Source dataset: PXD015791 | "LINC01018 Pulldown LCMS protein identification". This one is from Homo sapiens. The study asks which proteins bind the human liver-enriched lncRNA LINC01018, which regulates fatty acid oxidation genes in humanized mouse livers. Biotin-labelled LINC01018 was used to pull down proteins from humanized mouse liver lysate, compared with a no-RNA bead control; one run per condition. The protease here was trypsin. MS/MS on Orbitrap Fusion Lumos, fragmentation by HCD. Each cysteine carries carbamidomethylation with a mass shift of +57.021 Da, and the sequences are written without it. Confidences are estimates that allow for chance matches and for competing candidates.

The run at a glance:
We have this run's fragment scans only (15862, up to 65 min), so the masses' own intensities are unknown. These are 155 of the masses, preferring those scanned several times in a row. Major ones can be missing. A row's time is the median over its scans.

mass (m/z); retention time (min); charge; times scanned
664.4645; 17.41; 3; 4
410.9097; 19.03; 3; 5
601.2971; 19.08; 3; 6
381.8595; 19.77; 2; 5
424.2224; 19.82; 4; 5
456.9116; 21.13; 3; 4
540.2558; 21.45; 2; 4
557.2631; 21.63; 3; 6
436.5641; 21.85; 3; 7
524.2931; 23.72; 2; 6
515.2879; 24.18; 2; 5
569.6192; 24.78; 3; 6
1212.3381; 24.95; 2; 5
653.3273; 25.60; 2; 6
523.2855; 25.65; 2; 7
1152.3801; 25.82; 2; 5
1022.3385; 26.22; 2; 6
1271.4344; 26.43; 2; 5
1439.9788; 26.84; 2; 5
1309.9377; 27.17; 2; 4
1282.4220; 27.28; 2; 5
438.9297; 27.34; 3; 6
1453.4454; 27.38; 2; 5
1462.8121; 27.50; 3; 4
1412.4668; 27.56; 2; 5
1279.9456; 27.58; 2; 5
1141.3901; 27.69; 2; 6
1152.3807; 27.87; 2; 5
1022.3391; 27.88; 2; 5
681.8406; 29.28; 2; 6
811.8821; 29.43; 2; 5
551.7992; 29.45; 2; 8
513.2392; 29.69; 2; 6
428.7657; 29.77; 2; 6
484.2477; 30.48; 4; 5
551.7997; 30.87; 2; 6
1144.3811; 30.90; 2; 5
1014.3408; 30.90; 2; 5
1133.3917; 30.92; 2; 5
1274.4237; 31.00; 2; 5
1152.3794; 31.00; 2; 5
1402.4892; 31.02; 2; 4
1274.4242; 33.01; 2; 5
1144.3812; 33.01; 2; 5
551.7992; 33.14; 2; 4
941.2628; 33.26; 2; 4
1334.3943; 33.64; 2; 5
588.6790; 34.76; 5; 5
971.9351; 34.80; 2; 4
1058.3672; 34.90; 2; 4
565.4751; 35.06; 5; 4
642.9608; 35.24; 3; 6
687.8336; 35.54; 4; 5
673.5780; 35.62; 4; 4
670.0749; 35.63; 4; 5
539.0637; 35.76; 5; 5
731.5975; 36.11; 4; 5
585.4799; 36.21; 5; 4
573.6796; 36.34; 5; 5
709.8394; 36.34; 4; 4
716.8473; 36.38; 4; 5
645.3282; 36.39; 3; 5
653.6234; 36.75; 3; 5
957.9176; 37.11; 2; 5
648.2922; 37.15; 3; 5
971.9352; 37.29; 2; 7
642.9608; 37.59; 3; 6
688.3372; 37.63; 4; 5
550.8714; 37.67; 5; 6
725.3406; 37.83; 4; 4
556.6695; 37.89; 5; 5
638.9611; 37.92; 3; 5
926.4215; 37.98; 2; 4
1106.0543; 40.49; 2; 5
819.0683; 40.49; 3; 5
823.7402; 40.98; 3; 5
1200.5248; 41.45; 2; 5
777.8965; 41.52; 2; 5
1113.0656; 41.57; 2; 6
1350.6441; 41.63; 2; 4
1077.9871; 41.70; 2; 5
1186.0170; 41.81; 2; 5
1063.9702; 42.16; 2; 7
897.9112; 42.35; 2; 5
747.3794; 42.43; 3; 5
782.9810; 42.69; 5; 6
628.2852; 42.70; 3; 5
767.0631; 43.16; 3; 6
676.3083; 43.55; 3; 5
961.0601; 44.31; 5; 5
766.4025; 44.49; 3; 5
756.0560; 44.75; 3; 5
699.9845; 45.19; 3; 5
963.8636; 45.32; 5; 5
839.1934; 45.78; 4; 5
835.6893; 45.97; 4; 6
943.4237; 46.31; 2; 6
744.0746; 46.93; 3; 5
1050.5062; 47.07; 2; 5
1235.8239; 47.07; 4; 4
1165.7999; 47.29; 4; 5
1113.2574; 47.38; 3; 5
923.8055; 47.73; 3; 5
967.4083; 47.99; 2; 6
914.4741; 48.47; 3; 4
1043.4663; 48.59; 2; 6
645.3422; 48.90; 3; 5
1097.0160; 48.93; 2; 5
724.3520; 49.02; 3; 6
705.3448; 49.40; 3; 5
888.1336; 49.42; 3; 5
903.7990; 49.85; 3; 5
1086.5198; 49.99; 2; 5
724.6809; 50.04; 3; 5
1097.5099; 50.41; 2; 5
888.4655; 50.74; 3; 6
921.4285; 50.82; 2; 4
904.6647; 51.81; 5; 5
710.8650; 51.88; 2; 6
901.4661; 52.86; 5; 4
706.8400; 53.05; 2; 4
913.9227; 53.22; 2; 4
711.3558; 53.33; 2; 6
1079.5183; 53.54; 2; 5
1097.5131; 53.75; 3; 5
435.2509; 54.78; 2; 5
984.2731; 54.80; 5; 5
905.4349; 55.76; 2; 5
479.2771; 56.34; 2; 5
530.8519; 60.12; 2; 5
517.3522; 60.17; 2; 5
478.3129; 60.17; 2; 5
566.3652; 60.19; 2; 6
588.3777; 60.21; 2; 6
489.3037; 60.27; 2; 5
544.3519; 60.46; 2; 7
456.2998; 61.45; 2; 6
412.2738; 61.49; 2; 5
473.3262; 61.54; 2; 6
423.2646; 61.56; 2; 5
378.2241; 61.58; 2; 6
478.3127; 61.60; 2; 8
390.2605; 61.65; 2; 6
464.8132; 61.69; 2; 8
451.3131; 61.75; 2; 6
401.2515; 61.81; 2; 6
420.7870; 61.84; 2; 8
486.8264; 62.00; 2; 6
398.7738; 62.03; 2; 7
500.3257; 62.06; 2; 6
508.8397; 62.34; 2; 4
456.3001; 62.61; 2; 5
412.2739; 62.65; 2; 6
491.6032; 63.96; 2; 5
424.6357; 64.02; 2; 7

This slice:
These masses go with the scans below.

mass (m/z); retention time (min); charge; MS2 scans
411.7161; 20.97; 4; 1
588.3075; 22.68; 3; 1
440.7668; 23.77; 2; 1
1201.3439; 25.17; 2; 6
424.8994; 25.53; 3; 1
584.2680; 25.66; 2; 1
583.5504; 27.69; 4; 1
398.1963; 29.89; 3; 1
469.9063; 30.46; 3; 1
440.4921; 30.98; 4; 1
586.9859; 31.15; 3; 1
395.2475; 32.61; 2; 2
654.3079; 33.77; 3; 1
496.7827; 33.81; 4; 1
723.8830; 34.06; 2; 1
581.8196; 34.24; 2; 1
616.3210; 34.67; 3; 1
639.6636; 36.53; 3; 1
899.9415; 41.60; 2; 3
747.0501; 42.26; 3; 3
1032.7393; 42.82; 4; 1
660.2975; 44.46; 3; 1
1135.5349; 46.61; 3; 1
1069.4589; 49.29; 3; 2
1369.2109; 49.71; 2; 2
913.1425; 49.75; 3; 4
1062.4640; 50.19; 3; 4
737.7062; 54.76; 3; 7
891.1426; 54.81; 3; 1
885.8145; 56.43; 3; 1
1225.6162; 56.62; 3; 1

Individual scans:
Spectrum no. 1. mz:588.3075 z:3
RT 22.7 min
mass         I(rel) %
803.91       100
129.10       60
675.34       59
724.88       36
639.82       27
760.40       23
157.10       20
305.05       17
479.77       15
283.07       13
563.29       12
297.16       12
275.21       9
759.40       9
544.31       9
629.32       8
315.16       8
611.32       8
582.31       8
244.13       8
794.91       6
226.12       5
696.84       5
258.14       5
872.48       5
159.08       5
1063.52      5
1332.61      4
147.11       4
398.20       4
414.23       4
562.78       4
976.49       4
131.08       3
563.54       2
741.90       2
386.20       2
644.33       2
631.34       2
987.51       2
Suggested sequence: GVSAVAGPHDIGASPGDKK (confidence 99%)
Identified fragments: a2 (129.10), SA-CO internal (131.08), y1 (147.11), b2 (157.10), SA internal (159.08), b3-H2O (226.12), b3 (244.13), VSA internal (258.14), y2 (275.21), b4-H2O (297.16), b4 (315.16), PGDK internal (398.20), b5 (414.23), y5 (544.31), y11++ (562.78), prec-H2O+++ (582.31), y12++ (611.32), y6 (631.34), y13++ (639.82), y14++ (675.34), y15++ (724.88), y8 (759.40), y16++ (760.40), y17-H2O++ (794.91), y17++ (803.91), y9 (872.48), y10 (987.51)

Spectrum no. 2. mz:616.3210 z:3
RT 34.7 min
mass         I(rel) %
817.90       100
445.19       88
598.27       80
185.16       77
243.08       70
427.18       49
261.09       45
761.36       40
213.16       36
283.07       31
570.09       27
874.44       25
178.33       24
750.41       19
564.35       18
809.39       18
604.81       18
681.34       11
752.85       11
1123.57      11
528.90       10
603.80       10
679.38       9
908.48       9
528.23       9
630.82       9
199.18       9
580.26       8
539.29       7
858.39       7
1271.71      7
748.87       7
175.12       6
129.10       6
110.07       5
Suggested sequence: VLICTHTNSAADIYIR (confidence 99%)
Identified fragments: imm. H (110.07), y1 (175.12), a2 (185.16), b2 (213.16), y4 (564.35), y11++ (630.82), y5 (679.38), y12++ (681.34), y6 (750.41), y13-NH3++ (752.85), y13++ (761.36), y14-NH3++ (809.39), y14++ (817.90), y15++ (874.44), y8 (908.48), y10 (1123.57)

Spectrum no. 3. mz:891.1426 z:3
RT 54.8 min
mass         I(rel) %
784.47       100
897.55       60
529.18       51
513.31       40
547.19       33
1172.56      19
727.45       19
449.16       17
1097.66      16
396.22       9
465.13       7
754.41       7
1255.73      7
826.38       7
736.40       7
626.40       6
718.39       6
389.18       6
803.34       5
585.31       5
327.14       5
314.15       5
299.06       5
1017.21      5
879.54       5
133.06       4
Suggested sequence: GPLQTASVSPSM[Oxidation]PFSASLLGTLPIGAR (confidence 90%)
Identified fragments: b4 (396.22), y5 (513.31), y6 (626.40), y7 (727.45), b8-H2O (736.40), b8 (754.41), y8 (784.47), y9-H2O (879.54), y9 (897.55), y11 (1097.66), b12 (1172.56), y13 (1255.73)

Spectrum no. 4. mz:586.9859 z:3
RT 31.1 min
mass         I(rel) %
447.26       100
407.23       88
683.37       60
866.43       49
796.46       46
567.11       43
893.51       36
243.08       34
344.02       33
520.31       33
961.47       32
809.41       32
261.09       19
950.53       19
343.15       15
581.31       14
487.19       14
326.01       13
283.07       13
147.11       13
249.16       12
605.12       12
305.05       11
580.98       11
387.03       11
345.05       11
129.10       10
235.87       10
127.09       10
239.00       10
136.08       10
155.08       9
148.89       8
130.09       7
Suggested sequence: KKGPPDADGPLYLPYK (confidence 99%)
Identified fragments: GP-CO internal (127.09), b2++ (129.10), y1-NH3 (130.09), imm. Y (136.08), y1 (147.11), GP internal (155.08), y3 (407.23), y7++ (447.26), y4 (520.31), prec-H2O+++ (580.98), prec-NH3+++ (581.31), y5 (683.37), y6 (796.46), b8 (809.41), b9 (866.43), y7 (893.51), y8 (950.53)

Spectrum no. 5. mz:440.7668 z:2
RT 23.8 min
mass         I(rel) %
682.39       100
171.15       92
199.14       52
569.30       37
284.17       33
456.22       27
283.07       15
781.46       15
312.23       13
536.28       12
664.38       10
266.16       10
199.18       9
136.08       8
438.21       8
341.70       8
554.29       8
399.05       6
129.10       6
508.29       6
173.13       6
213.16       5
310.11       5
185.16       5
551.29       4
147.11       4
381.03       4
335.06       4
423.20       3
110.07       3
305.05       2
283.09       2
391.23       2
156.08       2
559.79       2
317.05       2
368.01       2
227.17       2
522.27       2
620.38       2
Suggested sequence: VVLLGDHK (confidence 99%)
Identified fragments: imm. H (110.07), y1-H2O (129.10), y1 (147.11), a2 (171.15), VL-CO internal (185.16), b2 (199.14), LL-CO internal (199.18), VL internal (213.16), LL internal (227.17), y2-H2O (266.16), y2 (284.17), GDH internal (310.11), b3 (312.23), y6++ (341.70), y7++ (391.23), LGDH internal (423.20), y4-H2O (438.21), y4 (456.22), y5-H2O (551.29), y5 (569.30), y6-H2O (664.38), y6 (682.39), y7 (781.46)

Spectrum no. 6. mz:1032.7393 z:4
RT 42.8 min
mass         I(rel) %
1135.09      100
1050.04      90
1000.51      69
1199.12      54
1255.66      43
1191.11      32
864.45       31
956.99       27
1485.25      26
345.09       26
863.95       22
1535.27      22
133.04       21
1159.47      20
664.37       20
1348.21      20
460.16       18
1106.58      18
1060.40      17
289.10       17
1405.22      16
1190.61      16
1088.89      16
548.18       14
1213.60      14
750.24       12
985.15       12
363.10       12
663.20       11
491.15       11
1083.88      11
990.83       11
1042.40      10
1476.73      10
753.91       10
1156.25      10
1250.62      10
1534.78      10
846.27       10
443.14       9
Suggested sequence: DSCQGDSGGPVVCNGQLQGIVSWGYGCAQK[Dimethyl]NK[Dimethyl]PGVYTK (confidence 80%)
Identified fragments: imm. C(cam) (133.04), CQ internal (289.10), b3-H2O (345.09), b3 (363.10), CNGQ internal (460.16), b4 (491.15), b5 (548.18), b6 (663.20), y6 (664.37), b7 (750.24), y13++ (753.91), b9-H2O (846.27), y15++ (863.95), y15++ 13C (864.45), y16++ (956.99), y17++ (1000.51), b11-H2O (1042.40), y18++ (1050.04), b11 (1060.40), y29+++ (1088.89), y19++ (1106.58), y20++ (1135.09), b12 (1159.47), y21-NH3++ (1190.61), y21-NH3++ 13C (1191.11), y21++ (1199.12), y22++ (1255.66), y24++ (1348.21), y25++ (1405.22), y26-NH3++ (1476.73), y26++ (1485.25), y27++ (1534.78), y27++ 13C (1535.27)

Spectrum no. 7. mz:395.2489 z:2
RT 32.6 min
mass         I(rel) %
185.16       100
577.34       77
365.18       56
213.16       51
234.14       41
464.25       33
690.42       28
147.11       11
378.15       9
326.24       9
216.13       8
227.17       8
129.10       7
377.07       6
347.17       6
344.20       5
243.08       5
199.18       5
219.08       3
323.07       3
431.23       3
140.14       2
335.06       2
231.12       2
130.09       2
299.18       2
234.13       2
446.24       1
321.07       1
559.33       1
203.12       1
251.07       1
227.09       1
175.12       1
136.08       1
Suggested sequence: VLLVMSK (confidence 99%)
Identified fragments: y1-H2O (129.10), y1-NH3 (130.09), y1 (147.11), a2 (185.16), LL-CO internal (199.18), VM-CO internal (203.12), b2 (213.16), y2-H2O (216.13), MS internal (219.08), LL internal (227.17), VM internal (231.12), y2 (234.14), b3 (326.24), LVM internal (344.20), y3-H2O (347.17), y3 (365.18), LVMS internal (431.23), y4-H2O (446.24), y4 (464.25), y5-H2O (559.33), y5 (577.34), y6 (690.42)

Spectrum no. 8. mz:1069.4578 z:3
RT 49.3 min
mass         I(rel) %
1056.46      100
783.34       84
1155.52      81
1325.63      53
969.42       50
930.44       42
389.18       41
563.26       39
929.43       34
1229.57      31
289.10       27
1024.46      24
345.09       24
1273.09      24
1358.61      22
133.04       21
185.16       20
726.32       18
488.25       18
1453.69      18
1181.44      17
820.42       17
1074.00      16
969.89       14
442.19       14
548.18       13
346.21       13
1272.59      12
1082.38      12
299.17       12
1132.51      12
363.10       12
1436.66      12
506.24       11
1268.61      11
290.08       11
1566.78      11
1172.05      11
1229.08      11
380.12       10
Suggested sequence: none found

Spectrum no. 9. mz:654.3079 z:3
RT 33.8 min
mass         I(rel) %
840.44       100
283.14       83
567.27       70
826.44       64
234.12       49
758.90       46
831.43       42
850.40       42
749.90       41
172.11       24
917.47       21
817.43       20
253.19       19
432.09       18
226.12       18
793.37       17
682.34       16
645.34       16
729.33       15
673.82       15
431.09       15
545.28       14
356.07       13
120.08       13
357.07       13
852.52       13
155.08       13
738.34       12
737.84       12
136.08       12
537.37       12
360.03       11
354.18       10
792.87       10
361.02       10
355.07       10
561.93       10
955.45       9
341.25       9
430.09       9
Suggested sequence: NFPQQYDLCIHAQNGR (confidence 90%)
Identified fragments: imm. F (120.08), imm. Y (136.08), a2 (234.12), PQQ internal (354.18), y5 (545.28), y14+++ (567.27), y11++ (673.82), y6 (682.34), y12-NH3++ (729.33), y12++ (737.84), y12++ 13C (738.34), y13-H2O++ (792.87), y13-NH3++ (793.37), y14++ (850.40), y8 (955.45)

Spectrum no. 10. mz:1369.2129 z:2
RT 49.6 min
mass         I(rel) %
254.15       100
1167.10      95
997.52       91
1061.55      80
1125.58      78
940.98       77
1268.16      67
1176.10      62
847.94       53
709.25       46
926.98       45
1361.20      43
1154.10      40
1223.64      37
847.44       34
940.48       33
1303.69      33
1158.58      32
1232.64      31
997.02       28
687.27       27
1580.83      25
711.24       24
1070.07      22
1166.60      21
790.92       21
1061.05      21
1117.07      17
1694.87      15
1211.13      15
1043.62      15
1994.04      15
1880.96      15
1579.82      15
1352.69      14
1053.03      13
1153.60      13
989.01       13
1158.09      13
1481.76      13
Suggested sequence: NK[Dimethyl]PGVYTK[Dimethyl]VCNYVNWIQQTIAAN (confidence 40%)
Identified fragments: b2-NH3 (254.15), b14++ (847.44), b14++ 13C (847.94), b15++ (940.48), b16++ (997.02), b9 (1043.62), b17++ (1061.05), y10 (1158.58), b19-H2O++ (1166.60), b19-NH3++ (1167.10), b20-NH3++ (1223.64), y22-NH3++ (1303.69), b13 (1579.82), b13 13C (1580.83)

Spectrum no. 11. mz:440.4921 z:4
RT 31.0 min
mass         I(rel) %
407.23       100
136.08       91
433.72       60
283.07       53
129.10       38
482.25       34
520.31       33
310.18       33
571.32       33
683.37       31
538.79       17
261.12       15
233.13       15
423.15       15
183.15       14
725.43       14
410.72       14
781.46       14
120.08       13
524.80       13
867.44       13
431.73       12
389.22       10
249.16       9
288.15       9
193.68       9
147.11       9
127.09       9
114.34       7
Same neutral mass as scan 4, in a different charge state and at about the same time. The peaks in common include scan 4's b2++, y1, y3, y4 and y5.
Suggested sequence: KKGPPDADGPLYLPYK (confidence 99%)
Identified fragments: b2++ (129.10), imm. Y (136.08), y1 (147.11), PY-CO internal (233.13), PY internal (261.12), y2 (310.18), y3-H2O (389.22), y3 (407.23), b9++ (433.72), b10++ (482.25), y4 (520.31), b11++ (538.79), y5 (683.37)

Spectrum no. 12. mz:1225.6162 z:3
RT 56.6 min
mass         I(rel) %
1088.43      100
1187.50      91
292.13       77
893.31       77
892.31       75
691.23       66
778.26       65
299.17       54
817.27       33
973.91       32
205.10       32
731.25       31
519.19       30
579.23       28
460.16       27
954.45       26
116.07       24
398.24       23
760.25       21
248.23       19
Suggested sequence: no reliable match

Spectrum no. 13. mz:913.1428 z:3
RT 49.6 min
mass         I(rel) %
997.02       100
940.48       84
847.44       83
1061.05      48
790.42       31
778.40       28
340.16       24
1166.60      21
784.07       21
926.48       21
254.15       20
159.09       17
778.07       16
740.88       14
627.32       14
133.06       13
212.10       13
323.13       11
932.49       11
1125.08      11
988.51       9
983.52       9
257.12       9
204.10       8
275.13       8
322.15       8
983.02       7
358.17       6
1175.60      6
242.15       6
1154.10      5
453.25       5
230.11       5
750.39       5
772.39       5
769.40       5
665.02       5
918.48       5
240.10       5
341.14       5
Suggested sequence: NK[Dimethyl]PGVYTK[Dimethyl]VCNYVNWIQQTIAAN (confidence 85%)
Identified fragments: y1 (133.06), imm. W (159.09), y2 (204.10), QT-H2O internal (212.10), QT internal (230.11), IQ internal (242.15), b2-NH3 (254.15), y3-H2O (257.12), y3 (275.13), QQT-H2O internal (340.16), QQT internal (358.17), b12++ (740.88), b13++ (790.42), b14++ (847.44), b15++ (940.48), b16-NH3++ (988.51), b16++ (997.02), b17++ (1061.05), b18++ (1125.08), b19-H2O++ (1166.60), b19++ (1175.60)

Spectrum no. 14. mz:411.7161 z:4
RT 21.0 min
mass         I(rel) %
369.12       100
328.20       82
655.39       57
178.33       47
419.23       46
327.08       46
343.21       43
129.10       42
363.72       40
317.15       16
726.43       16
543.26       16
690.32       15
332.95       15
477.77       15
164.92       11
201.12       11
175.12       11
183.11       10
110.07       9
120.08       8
Suggested sequence: EKTAMEVEAPSKPAR (confidence 90%)
Identified fragments: y1 (175.12), y6++ (328.20), y3 (343.21), y7++ (363.72), y8-H2O++ (419.23), y9++ (477.77), b5-H2O (543.26), y6 (655.39), y7 (726.43)

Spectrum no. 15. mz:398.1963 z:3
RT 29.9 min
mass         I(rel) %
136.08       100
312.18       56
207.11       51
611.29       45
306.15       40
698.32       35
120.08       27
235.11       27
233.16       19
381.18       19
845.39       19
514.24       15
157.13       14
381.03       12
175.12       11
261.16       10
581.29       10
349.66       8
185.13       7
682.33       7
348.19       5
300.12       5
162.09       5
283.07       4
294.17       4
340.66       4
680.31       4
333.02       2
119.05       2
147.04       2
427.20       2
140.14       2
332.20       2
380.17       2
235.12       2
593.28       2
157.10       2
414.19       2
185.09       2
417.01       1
Suggested sequence: YALFSPSDHR (confidence 99%)
Identified fragments: imm. F (120.08), imm. Y (136.08), SP-CO internal (157.10), AL-CO internal (157.13), y1 (175.12), SP internal (185.09), AL internal (185.13), a2 (207.11), LF-CO internal (233.16), b2 (235.11), LF internal (261.16), y2-H2O (294.17), PSD internal (300.12), y5++ (306.15), y2 (312.18), ALF internal (332.20), y6-H2O++ (340.66), b3 (348.19), y6++ (349.66), y7-H2O++ (414.19), y3 (427.20), y4 (514.24), y5-H2O (593.28), y5 (611.29), y6-H2O (680.31), y6 (698.32), y7 (845.39)

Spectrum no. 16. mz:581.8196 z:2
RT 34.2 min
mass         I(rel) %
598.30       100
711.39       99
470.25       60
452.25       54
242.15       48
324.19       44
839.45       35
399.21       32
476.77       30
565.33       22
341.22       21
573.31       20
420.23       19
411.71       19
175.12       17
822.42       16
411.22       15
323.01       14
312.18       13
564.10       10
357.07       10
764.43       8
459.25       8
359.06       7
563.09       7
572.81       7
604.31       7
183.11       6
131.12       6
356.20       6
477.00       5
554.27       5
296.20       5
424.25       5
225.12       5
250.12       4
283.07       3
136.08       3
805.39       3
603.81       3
Suggested sequence: [Gln->pyro-Glu]-QVLQLQASHR (confidence 99%)
Identified fragments: y1 (175.12), a2 (183.11), LQ internal (242.15), a3 (296.20), y2 (312.18), b3 (324.19), VLQ internal (341.22), y6++ (356.20), y3 (399.21), y7-H2O++ (411.22), y7-NH3++ (411.71), y7++ (420.23), a4 (424.25), b4 (452.25), y4 (470.25), y8++ (476.77), b5 (565.33), prec-H2O++ (572.81), prec-NH3++ (573.31), y5 (598.30), y6 (711.39), b7 (764.43), y7-NH3 (822.42), y7 (839.45)

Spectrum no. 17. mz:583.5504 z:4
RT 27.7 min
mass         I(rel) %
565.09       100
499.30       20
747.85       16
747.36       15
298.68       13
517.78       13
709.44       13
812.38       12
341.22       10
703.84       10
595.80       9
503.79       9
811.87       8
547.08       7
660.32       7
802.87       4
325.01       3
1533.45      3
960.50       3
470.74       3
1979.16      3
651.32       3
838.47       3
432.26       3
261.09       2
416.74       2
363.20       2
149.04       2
Suggested sequence: LRTAGPLESSETEEASQLKER (confidence 90%)
Identified fragments: b6++ (298.68), y3 (432.26), b5 (499.30), y10++ (595.80), y11-H2O++ (651.32), y11++ (660.32), y12++ (703.84), b7 (709.44), y13++ (747.36), y13++ 13C (747.85), y14-H2O++ (802.87), y14++ (811.87), y14++ 13C (812.38), b8 (838.47), y8 (960.50)

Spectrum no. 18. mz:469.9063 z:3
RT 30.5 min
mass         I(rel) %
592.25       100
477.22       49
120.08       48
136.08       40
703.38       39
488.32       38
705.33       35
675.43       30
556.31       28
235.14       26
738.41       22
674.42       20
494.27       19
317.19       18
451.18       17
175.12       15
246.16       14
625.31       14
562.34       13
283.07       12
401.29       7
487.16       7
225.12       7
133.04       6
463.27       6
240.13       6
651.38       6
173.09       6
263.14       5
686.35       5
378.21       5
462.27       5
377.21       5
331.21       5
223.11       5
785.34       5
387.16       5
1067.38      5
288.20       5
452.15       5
Suggested sequence: KEIQGFLDCAAR (confidence 99%)
Identified fragments: imm. F (120.08), imm. C(cam) (133.04), y1 (175.12), b2-H2O (240.13), y2 (246.16), y3 (317.19), y4 (477.22), b5 (556.31), y5 (592.25), b6-NH3 (686.35), b6 (703.38), y6 (705.33)

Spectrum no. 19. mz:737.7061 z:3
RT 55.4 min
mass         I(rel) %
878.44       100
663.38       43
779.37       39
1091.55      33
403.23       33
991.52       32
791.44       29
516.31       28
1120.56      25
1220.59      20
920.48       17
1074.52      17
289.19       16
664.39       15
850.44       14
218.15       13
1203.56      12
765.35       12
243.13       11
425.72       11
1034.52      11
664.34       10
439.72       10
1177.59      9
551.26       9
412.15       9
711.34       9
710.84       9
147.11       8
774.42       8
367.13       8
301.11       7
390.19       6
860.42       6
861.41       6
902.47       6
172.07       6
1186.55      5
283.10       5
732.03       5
Suggested sequence: LGEHNIDVLEGNEQFINAAK (confidence 99%)
Identified fragments: y1 (147.11), GN internal (172.07), y2 (218.15), LE internal (243.13), EGN-H2O internal (283.10), y3 (289.19), EGN internal (301.11), b7++ (390.19), y4 (403.23), b8++ (439.72), y5 (516.31), b5 (551.26), y6 (663.38), b6 (664.34), b13++ (710.84), b13++ 13C (711.34), prec-NH3+++ (732.03), y7-NH3 (774.42), b7 (779.37), y7 (791.44), a8 (850.44), b8-H2O (860.42), b8-NH3 (861.41), b8 (878.44), y8-H2O (902.47), y8 (920.48), b9 (991.52), y9 (1034.52), y10-NH3 (1074.52), y10 (1091.55), b10 (1120.56), b11 (1177.59), y11-NH3 (1203.56), y11 (1220.59)

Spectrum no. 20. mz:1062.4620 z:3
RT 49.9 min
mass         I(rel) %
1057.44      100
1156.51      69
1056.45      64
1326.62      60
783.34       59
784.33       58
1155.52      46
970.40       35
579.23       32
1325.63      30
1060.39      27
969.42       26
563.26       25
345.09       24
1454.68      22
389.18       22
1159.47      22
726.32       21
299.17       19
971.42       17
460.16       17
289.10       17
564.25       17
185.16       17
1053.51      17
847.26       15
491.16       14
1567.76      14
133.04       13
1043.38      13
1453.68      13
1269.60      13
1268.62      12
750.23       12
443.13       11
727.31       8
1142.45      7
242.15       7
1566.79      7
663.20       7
Suggested sequence: DSCQGDSGGPVVCNGQLQGIVSWGYGCAQ[Deamidated]K (confidence 65%); else DSCQGDSGGPVVCN[Deamidated]GQLQGIVSWGYGCAQK (confidence 20%)
These differ only in where the modification sits.
Identified fragments under the best match: imm. C(cam) (133.04), QL internal (242.15), CQ internal (289.10), GQL internal (299.17), b3-H2O (345.09), CNGQ internal (460.16), b4 (491.16), y5 (564.25), b6 (663.20), y6 (727.31), b7 (750.23), y7 (784.33), b9-NH3 (847.26), y8 (970.40), b11-NH3 (1043.38), prec-H2O+++ (1056.45), y9 (1057.44), b11 (1060.39), b12-NH3 (1142.45), y10 (1156.51), b12 (1159.47), y11 (1269.60), y12 (1326.62), y13 (1454.68), y14 (1567.76)

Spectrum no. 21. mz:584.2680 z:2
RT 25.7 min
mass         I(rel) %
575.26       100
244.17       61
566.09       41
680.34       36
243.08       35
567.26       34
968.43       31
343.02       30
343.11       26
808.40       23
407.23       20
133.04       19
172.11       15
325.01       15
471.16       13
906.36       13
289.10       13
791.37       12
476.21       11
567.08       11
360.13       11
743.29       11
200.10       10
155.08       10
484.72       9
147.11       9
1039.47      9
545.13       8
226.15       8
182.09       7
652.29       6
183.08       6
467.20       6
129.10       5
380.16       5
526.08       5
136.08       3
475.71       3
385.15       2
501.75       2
Suggested sequence: QACQLCYPK (confidence 99%)
Identified fragments: y1-H2O (129.10), imm. C(cam) (133.04), imm. Y (136.08), y1 (147.11), a2 (172.11), b2-H2O (182.09), b2-NH3 (183.08), b2 (200.10), y2-H2O (226.15), y2 (244.17), CQ internal (289.10), b3-NH3 (343.11), b3 (360.13), y3 (407.23), b4-NH3 (471.16), y7-NH3++ (476.21), y7++ (484.72), y4 (567.26), prec-H2O++ (575.26), y5 (680.34), b6-H2O (743.29), y6-NH3 (791.37), y6 (808.40), b7-H2O (906.36), y7 (968.43), y8 (1039.47)

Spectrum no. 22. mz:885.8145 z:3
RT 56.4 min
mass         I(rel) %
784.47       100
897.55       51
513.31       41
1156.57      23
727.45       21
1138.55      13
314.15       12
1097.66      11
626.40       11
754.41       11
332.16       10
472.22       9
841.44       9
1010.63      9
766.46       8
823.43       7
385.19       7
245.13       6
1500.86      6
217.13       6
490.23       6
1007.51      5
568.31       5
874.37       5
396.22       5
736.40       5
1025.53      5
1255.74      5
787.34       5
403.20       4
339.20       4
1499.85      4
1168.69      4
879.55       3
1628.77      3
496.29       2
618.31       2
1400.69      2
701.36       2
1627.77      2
Compared with scan 3, the neutral mass is about 15.98 Da lighter. The peaks in common include that scan's b8, y5, y6, y7, y8, y9, y11 and y13. Shifted by that mass: that scan's b12 to 1156.57.
Suggested sequence: GPLQTASVSPSMPFSASLLGTLPIGAR (confidence 99%)
Identified fragments: PF-CO internal (217.13), PF internal (245.13), PFS-H2O internal (314.15), PFS internal (332.16), PLQ internal (339.20), b4 (396.22), PFSA internal (403.20), PFSAS internal (490.23), y5-NH3 (496.29), y5 (513.31), b6 (568.31), y6 (626.40), y7 (727.45), b8-H2O (736.40), b8 (754.41), y8-H2O (766.46), y8 (784.47), b9-H2O (823.43), b9 (841.44), y9-H2O (879.55), y9 (897.55), b11-H2O (1007.51), y10 (1010.63), b11 (1025.53), y11 (1097.66), b12-H2O (1138.55), b12 (1156.57), y13 (1255.74), b14 (1400.69), y15 (1499.85), y15 13C (1500.86), b17-H2O (1627.77), b17-NH3 (1628.77)

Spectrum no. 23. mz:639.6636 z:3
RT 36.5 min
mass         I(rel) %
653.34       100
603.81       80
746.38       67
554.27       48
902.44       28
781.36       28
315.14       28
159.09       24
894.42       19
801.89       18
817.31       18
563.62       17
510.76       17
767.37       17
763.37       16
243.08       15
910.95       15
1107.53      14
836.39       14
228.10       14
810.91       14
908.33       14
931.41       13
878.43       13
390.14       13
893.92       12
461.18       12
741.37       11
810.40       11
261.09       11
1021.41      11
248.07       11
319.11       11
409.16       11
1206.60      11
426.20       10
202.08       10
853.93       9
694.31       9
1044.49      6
Suggested sequence: no peptide assigned

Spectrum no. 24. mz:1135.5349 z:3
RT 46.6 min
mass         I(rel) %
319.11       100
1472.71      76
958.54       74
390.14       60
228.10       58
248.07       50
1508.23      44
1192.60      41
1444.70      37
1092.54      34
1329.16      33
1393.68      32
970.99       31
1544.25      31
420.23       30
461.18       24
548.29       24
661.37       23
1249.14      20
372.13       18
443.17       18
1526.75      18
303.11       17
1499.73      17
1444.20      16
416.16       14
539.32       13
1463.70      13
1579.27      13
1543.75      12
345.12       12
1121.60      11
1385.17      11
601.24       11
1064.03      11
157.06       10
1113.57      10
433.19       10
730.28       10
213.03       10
Suggested sequence: SCAAAGTECLISGWGNTK[Methyl]SSGSSYPSLLQCLK (confidence 85%)
Identified fragments: b2 (248.07), CAA internal (303.11), b3 (319.11), b4-H2O (372.13), b4 (390.14), y3 (420.23), a5 (433.19), b5-H2O (443.17), b5 (461.18), PSLLQ internal (539.32), y4 (548.29), b7-H2O (601.24), y5 (661.37), b8-H2O (730.28), y8 (958.54), y18++ (970.99), y19++ (1064.03), y20++ (1092.54), y9 (1121.60), y22++ (1192.60), y23++ (1249.14), y24++ (1329.16), y25-NH3++ (1385.17), y25++ (1393.68), y26++ (1444.20), y26++ 13C (1444.70), y27-H2O++ (1463.70), y27++ (1472.71), y28-NH3++ (1499.73), y28++ (1508.23), y14 (1526.75), y29++ (1543.75), y29++ 13C (1544.25), y30++ (1579.27)

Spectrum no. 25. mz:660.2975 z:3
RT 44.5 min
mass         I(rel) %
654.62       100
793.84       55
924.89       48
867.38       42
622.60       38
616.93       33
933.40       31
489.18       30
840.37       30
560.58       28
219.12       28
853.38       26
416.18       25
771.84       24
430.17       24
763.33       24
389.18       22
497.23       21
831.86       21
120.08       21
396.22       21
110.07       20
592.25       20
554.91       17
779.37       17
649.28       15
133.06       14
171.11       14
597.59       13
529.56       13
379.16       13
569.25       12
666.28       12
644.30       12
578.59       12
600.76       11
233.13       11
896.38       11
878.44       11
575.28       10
Suggested sequence: no confident match

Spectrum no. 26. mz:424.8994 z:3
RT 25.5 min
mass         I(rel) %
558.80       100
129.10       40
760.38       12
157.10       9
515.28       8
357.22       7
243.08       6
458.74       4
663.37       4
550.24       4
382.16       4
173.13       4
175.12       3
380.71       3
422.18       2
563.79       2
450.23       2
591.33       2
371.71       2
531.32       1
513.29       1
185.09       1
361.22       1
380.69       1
Suggested sequence: GVSLRPIGASCR (confidence 99%)
Identified fragments: a2 (129.10), b2 (157.10), y1 (175.12), SLR internal (357.22), y7++ (380.69), y3 (422.18), y8-NH3++ (450.23), y8++ (458.74), y9++ (515.28), y5 (550.24), y10++ (558.80), y7 (760.38)

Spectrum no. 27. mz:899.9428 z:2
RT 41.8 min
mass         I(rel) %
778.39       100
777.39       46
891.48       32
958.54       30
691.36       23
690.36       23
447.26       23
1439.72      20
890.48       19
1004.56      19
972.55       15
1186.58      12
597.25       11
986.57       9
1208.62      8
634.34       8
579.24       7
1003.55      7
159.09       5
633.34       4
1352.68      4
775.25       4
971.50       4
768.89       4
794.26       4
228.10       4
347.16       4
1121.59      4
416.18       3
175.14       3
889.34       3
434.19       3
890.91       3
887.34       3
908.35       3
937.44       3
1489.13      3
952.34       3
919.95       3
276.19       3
Suggested sequence: unknown

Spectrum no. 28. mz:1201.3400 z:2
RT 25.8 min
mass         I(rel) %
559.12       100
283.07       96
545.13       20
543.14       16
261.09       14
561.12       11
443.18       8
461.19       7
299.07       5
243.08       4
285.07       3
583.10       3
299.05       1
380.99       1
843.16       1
Suggested sequence: unassigned

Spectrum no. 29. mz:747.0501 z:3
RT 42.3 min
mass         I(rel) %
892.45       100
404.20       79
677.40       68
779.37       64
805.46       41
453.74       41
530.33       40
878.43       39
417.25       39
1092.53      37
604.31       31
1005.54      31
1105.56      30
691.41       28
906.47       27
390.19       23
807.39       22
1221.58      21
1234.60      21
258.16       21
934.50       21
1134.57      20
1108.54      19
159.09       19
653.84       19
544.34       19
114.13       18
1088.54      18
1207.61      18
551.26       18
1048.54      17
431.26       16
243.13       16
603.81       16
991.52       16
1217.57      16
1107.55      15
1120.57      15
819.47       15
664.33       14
Suggested sequence: unidentified

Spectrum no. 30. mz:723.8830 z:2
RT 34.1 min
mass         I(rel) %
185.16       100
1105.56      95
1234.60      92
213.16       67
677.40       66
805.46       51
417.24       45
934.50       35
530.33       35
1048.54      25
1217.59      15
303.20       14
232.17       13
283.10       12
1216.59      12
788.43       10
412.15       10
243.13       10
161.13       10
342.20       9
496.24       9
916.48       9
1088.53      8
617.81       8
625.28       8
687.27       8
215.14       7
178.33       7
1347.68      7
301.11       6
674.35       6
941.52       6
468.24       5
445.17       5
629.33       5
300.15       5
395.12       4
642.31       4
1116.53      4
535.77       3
Suggested sequence: unknown

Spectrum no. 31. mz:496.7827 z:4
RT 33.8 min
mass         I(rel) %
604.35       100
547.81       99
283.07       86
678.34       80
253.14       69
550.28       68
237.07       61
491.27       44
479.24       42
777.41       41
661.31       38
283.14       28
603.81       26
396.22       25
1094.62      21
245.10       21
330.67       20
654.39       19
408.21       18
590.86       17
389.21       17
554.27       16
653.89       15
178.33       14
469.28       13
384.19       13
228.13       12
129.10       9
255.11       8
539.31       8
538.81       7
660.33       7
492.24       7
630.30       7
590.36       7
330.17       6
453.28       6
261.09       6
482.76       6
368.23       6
Suggested sequence: KKPAGPSVSELIVQAASSSK (confidence 90%)
Identified fragments: b2++ (129.10), VQ internal (228.13), SEL internal (330.17), y7-H2O++ (330.67), y8++ (389.21), y4 (408.21), y5 (479.24), b10++ (491.27), b11-H2O++ (538.81), b11-H2O++ 13C (539.31), b11++ (547.81), y6 (550.28), b12++ (604.35), b13++ (653.89), b13++ 13C (654.39), y7-H2O (660.33), y7-NH3 (661.31), y7 (678.34), y8 (777.41), b11 (1094.62)

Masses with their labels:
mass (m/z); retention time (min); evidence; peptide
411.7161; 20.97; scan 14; EKTAMEVEAPSKPAR
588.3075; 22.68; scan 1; GVSAVAGPHDIGASPGDKK
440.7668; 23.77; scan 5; VVLLGDHK
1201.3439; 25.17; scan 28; unknown
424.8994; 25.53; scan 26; GVSLRPIGASCR
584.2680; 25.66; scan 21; QACQLCYPK
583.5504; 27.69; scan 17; LRTAGPLESSETEEASQLKER
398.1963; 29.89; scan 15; YALFSPSDHR
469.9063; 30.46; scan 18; KEIQGFLDCAAR
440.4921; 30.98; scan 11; KKGPPDADGPLYLPYK
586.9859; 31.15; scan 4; KKGPPDADGPLYLPYK
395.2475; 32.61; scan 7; VLLVMSK
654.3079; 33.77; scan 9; NFPQQYDLCIHAQNGR
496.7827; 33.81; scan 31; KKPAGPSVSELIVQAASSSK
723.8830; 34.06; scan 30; unknown
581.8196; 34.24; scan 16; [Gln->pyro-Glu]-QVLQLQASHR
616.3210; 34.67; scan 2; VLICTHTNSAADIYIR
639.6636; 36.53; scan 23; unknown
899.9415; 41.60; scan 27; unknown
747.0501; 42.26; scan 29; unknown
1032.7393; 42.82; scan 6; DSCQGDSGGPVVCNGQLQGIVSWGYGCAQK[Dimethyl]NK[Dimethyl]PGVYTK (uncertain)
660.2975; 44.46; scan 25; unknown
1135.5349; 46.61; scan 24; SCAAAGTECLISGWGNTK[Methyl]SSGSSYPSLLQCLK
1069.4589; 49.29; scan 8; unknown
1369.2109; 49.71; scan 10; NK[Dimethyl]PGVYTK[Dimethyl]VCNYVNWIQQTIAAN (only a guess)
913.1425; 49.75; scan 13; NK[Dimethyl]PGVYTK[Dimethyl]VCNYVNWIQQTIAAN
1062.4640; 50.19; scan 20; DSCQGDSGGPVVCNGQLQGIVSWGYGCAQ[Deamidated]K (site uncertain)
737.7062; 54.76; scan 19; LGEHNIDVLEGNEQFINAAK
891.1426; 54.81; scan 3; GPLQTASVSPSM[Oxidation]PFSASLLGTLPIGAR
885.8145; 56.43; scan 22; GPLQTASVSPSMPFSASLLGTLPIGAR
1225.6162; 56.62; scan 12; unknown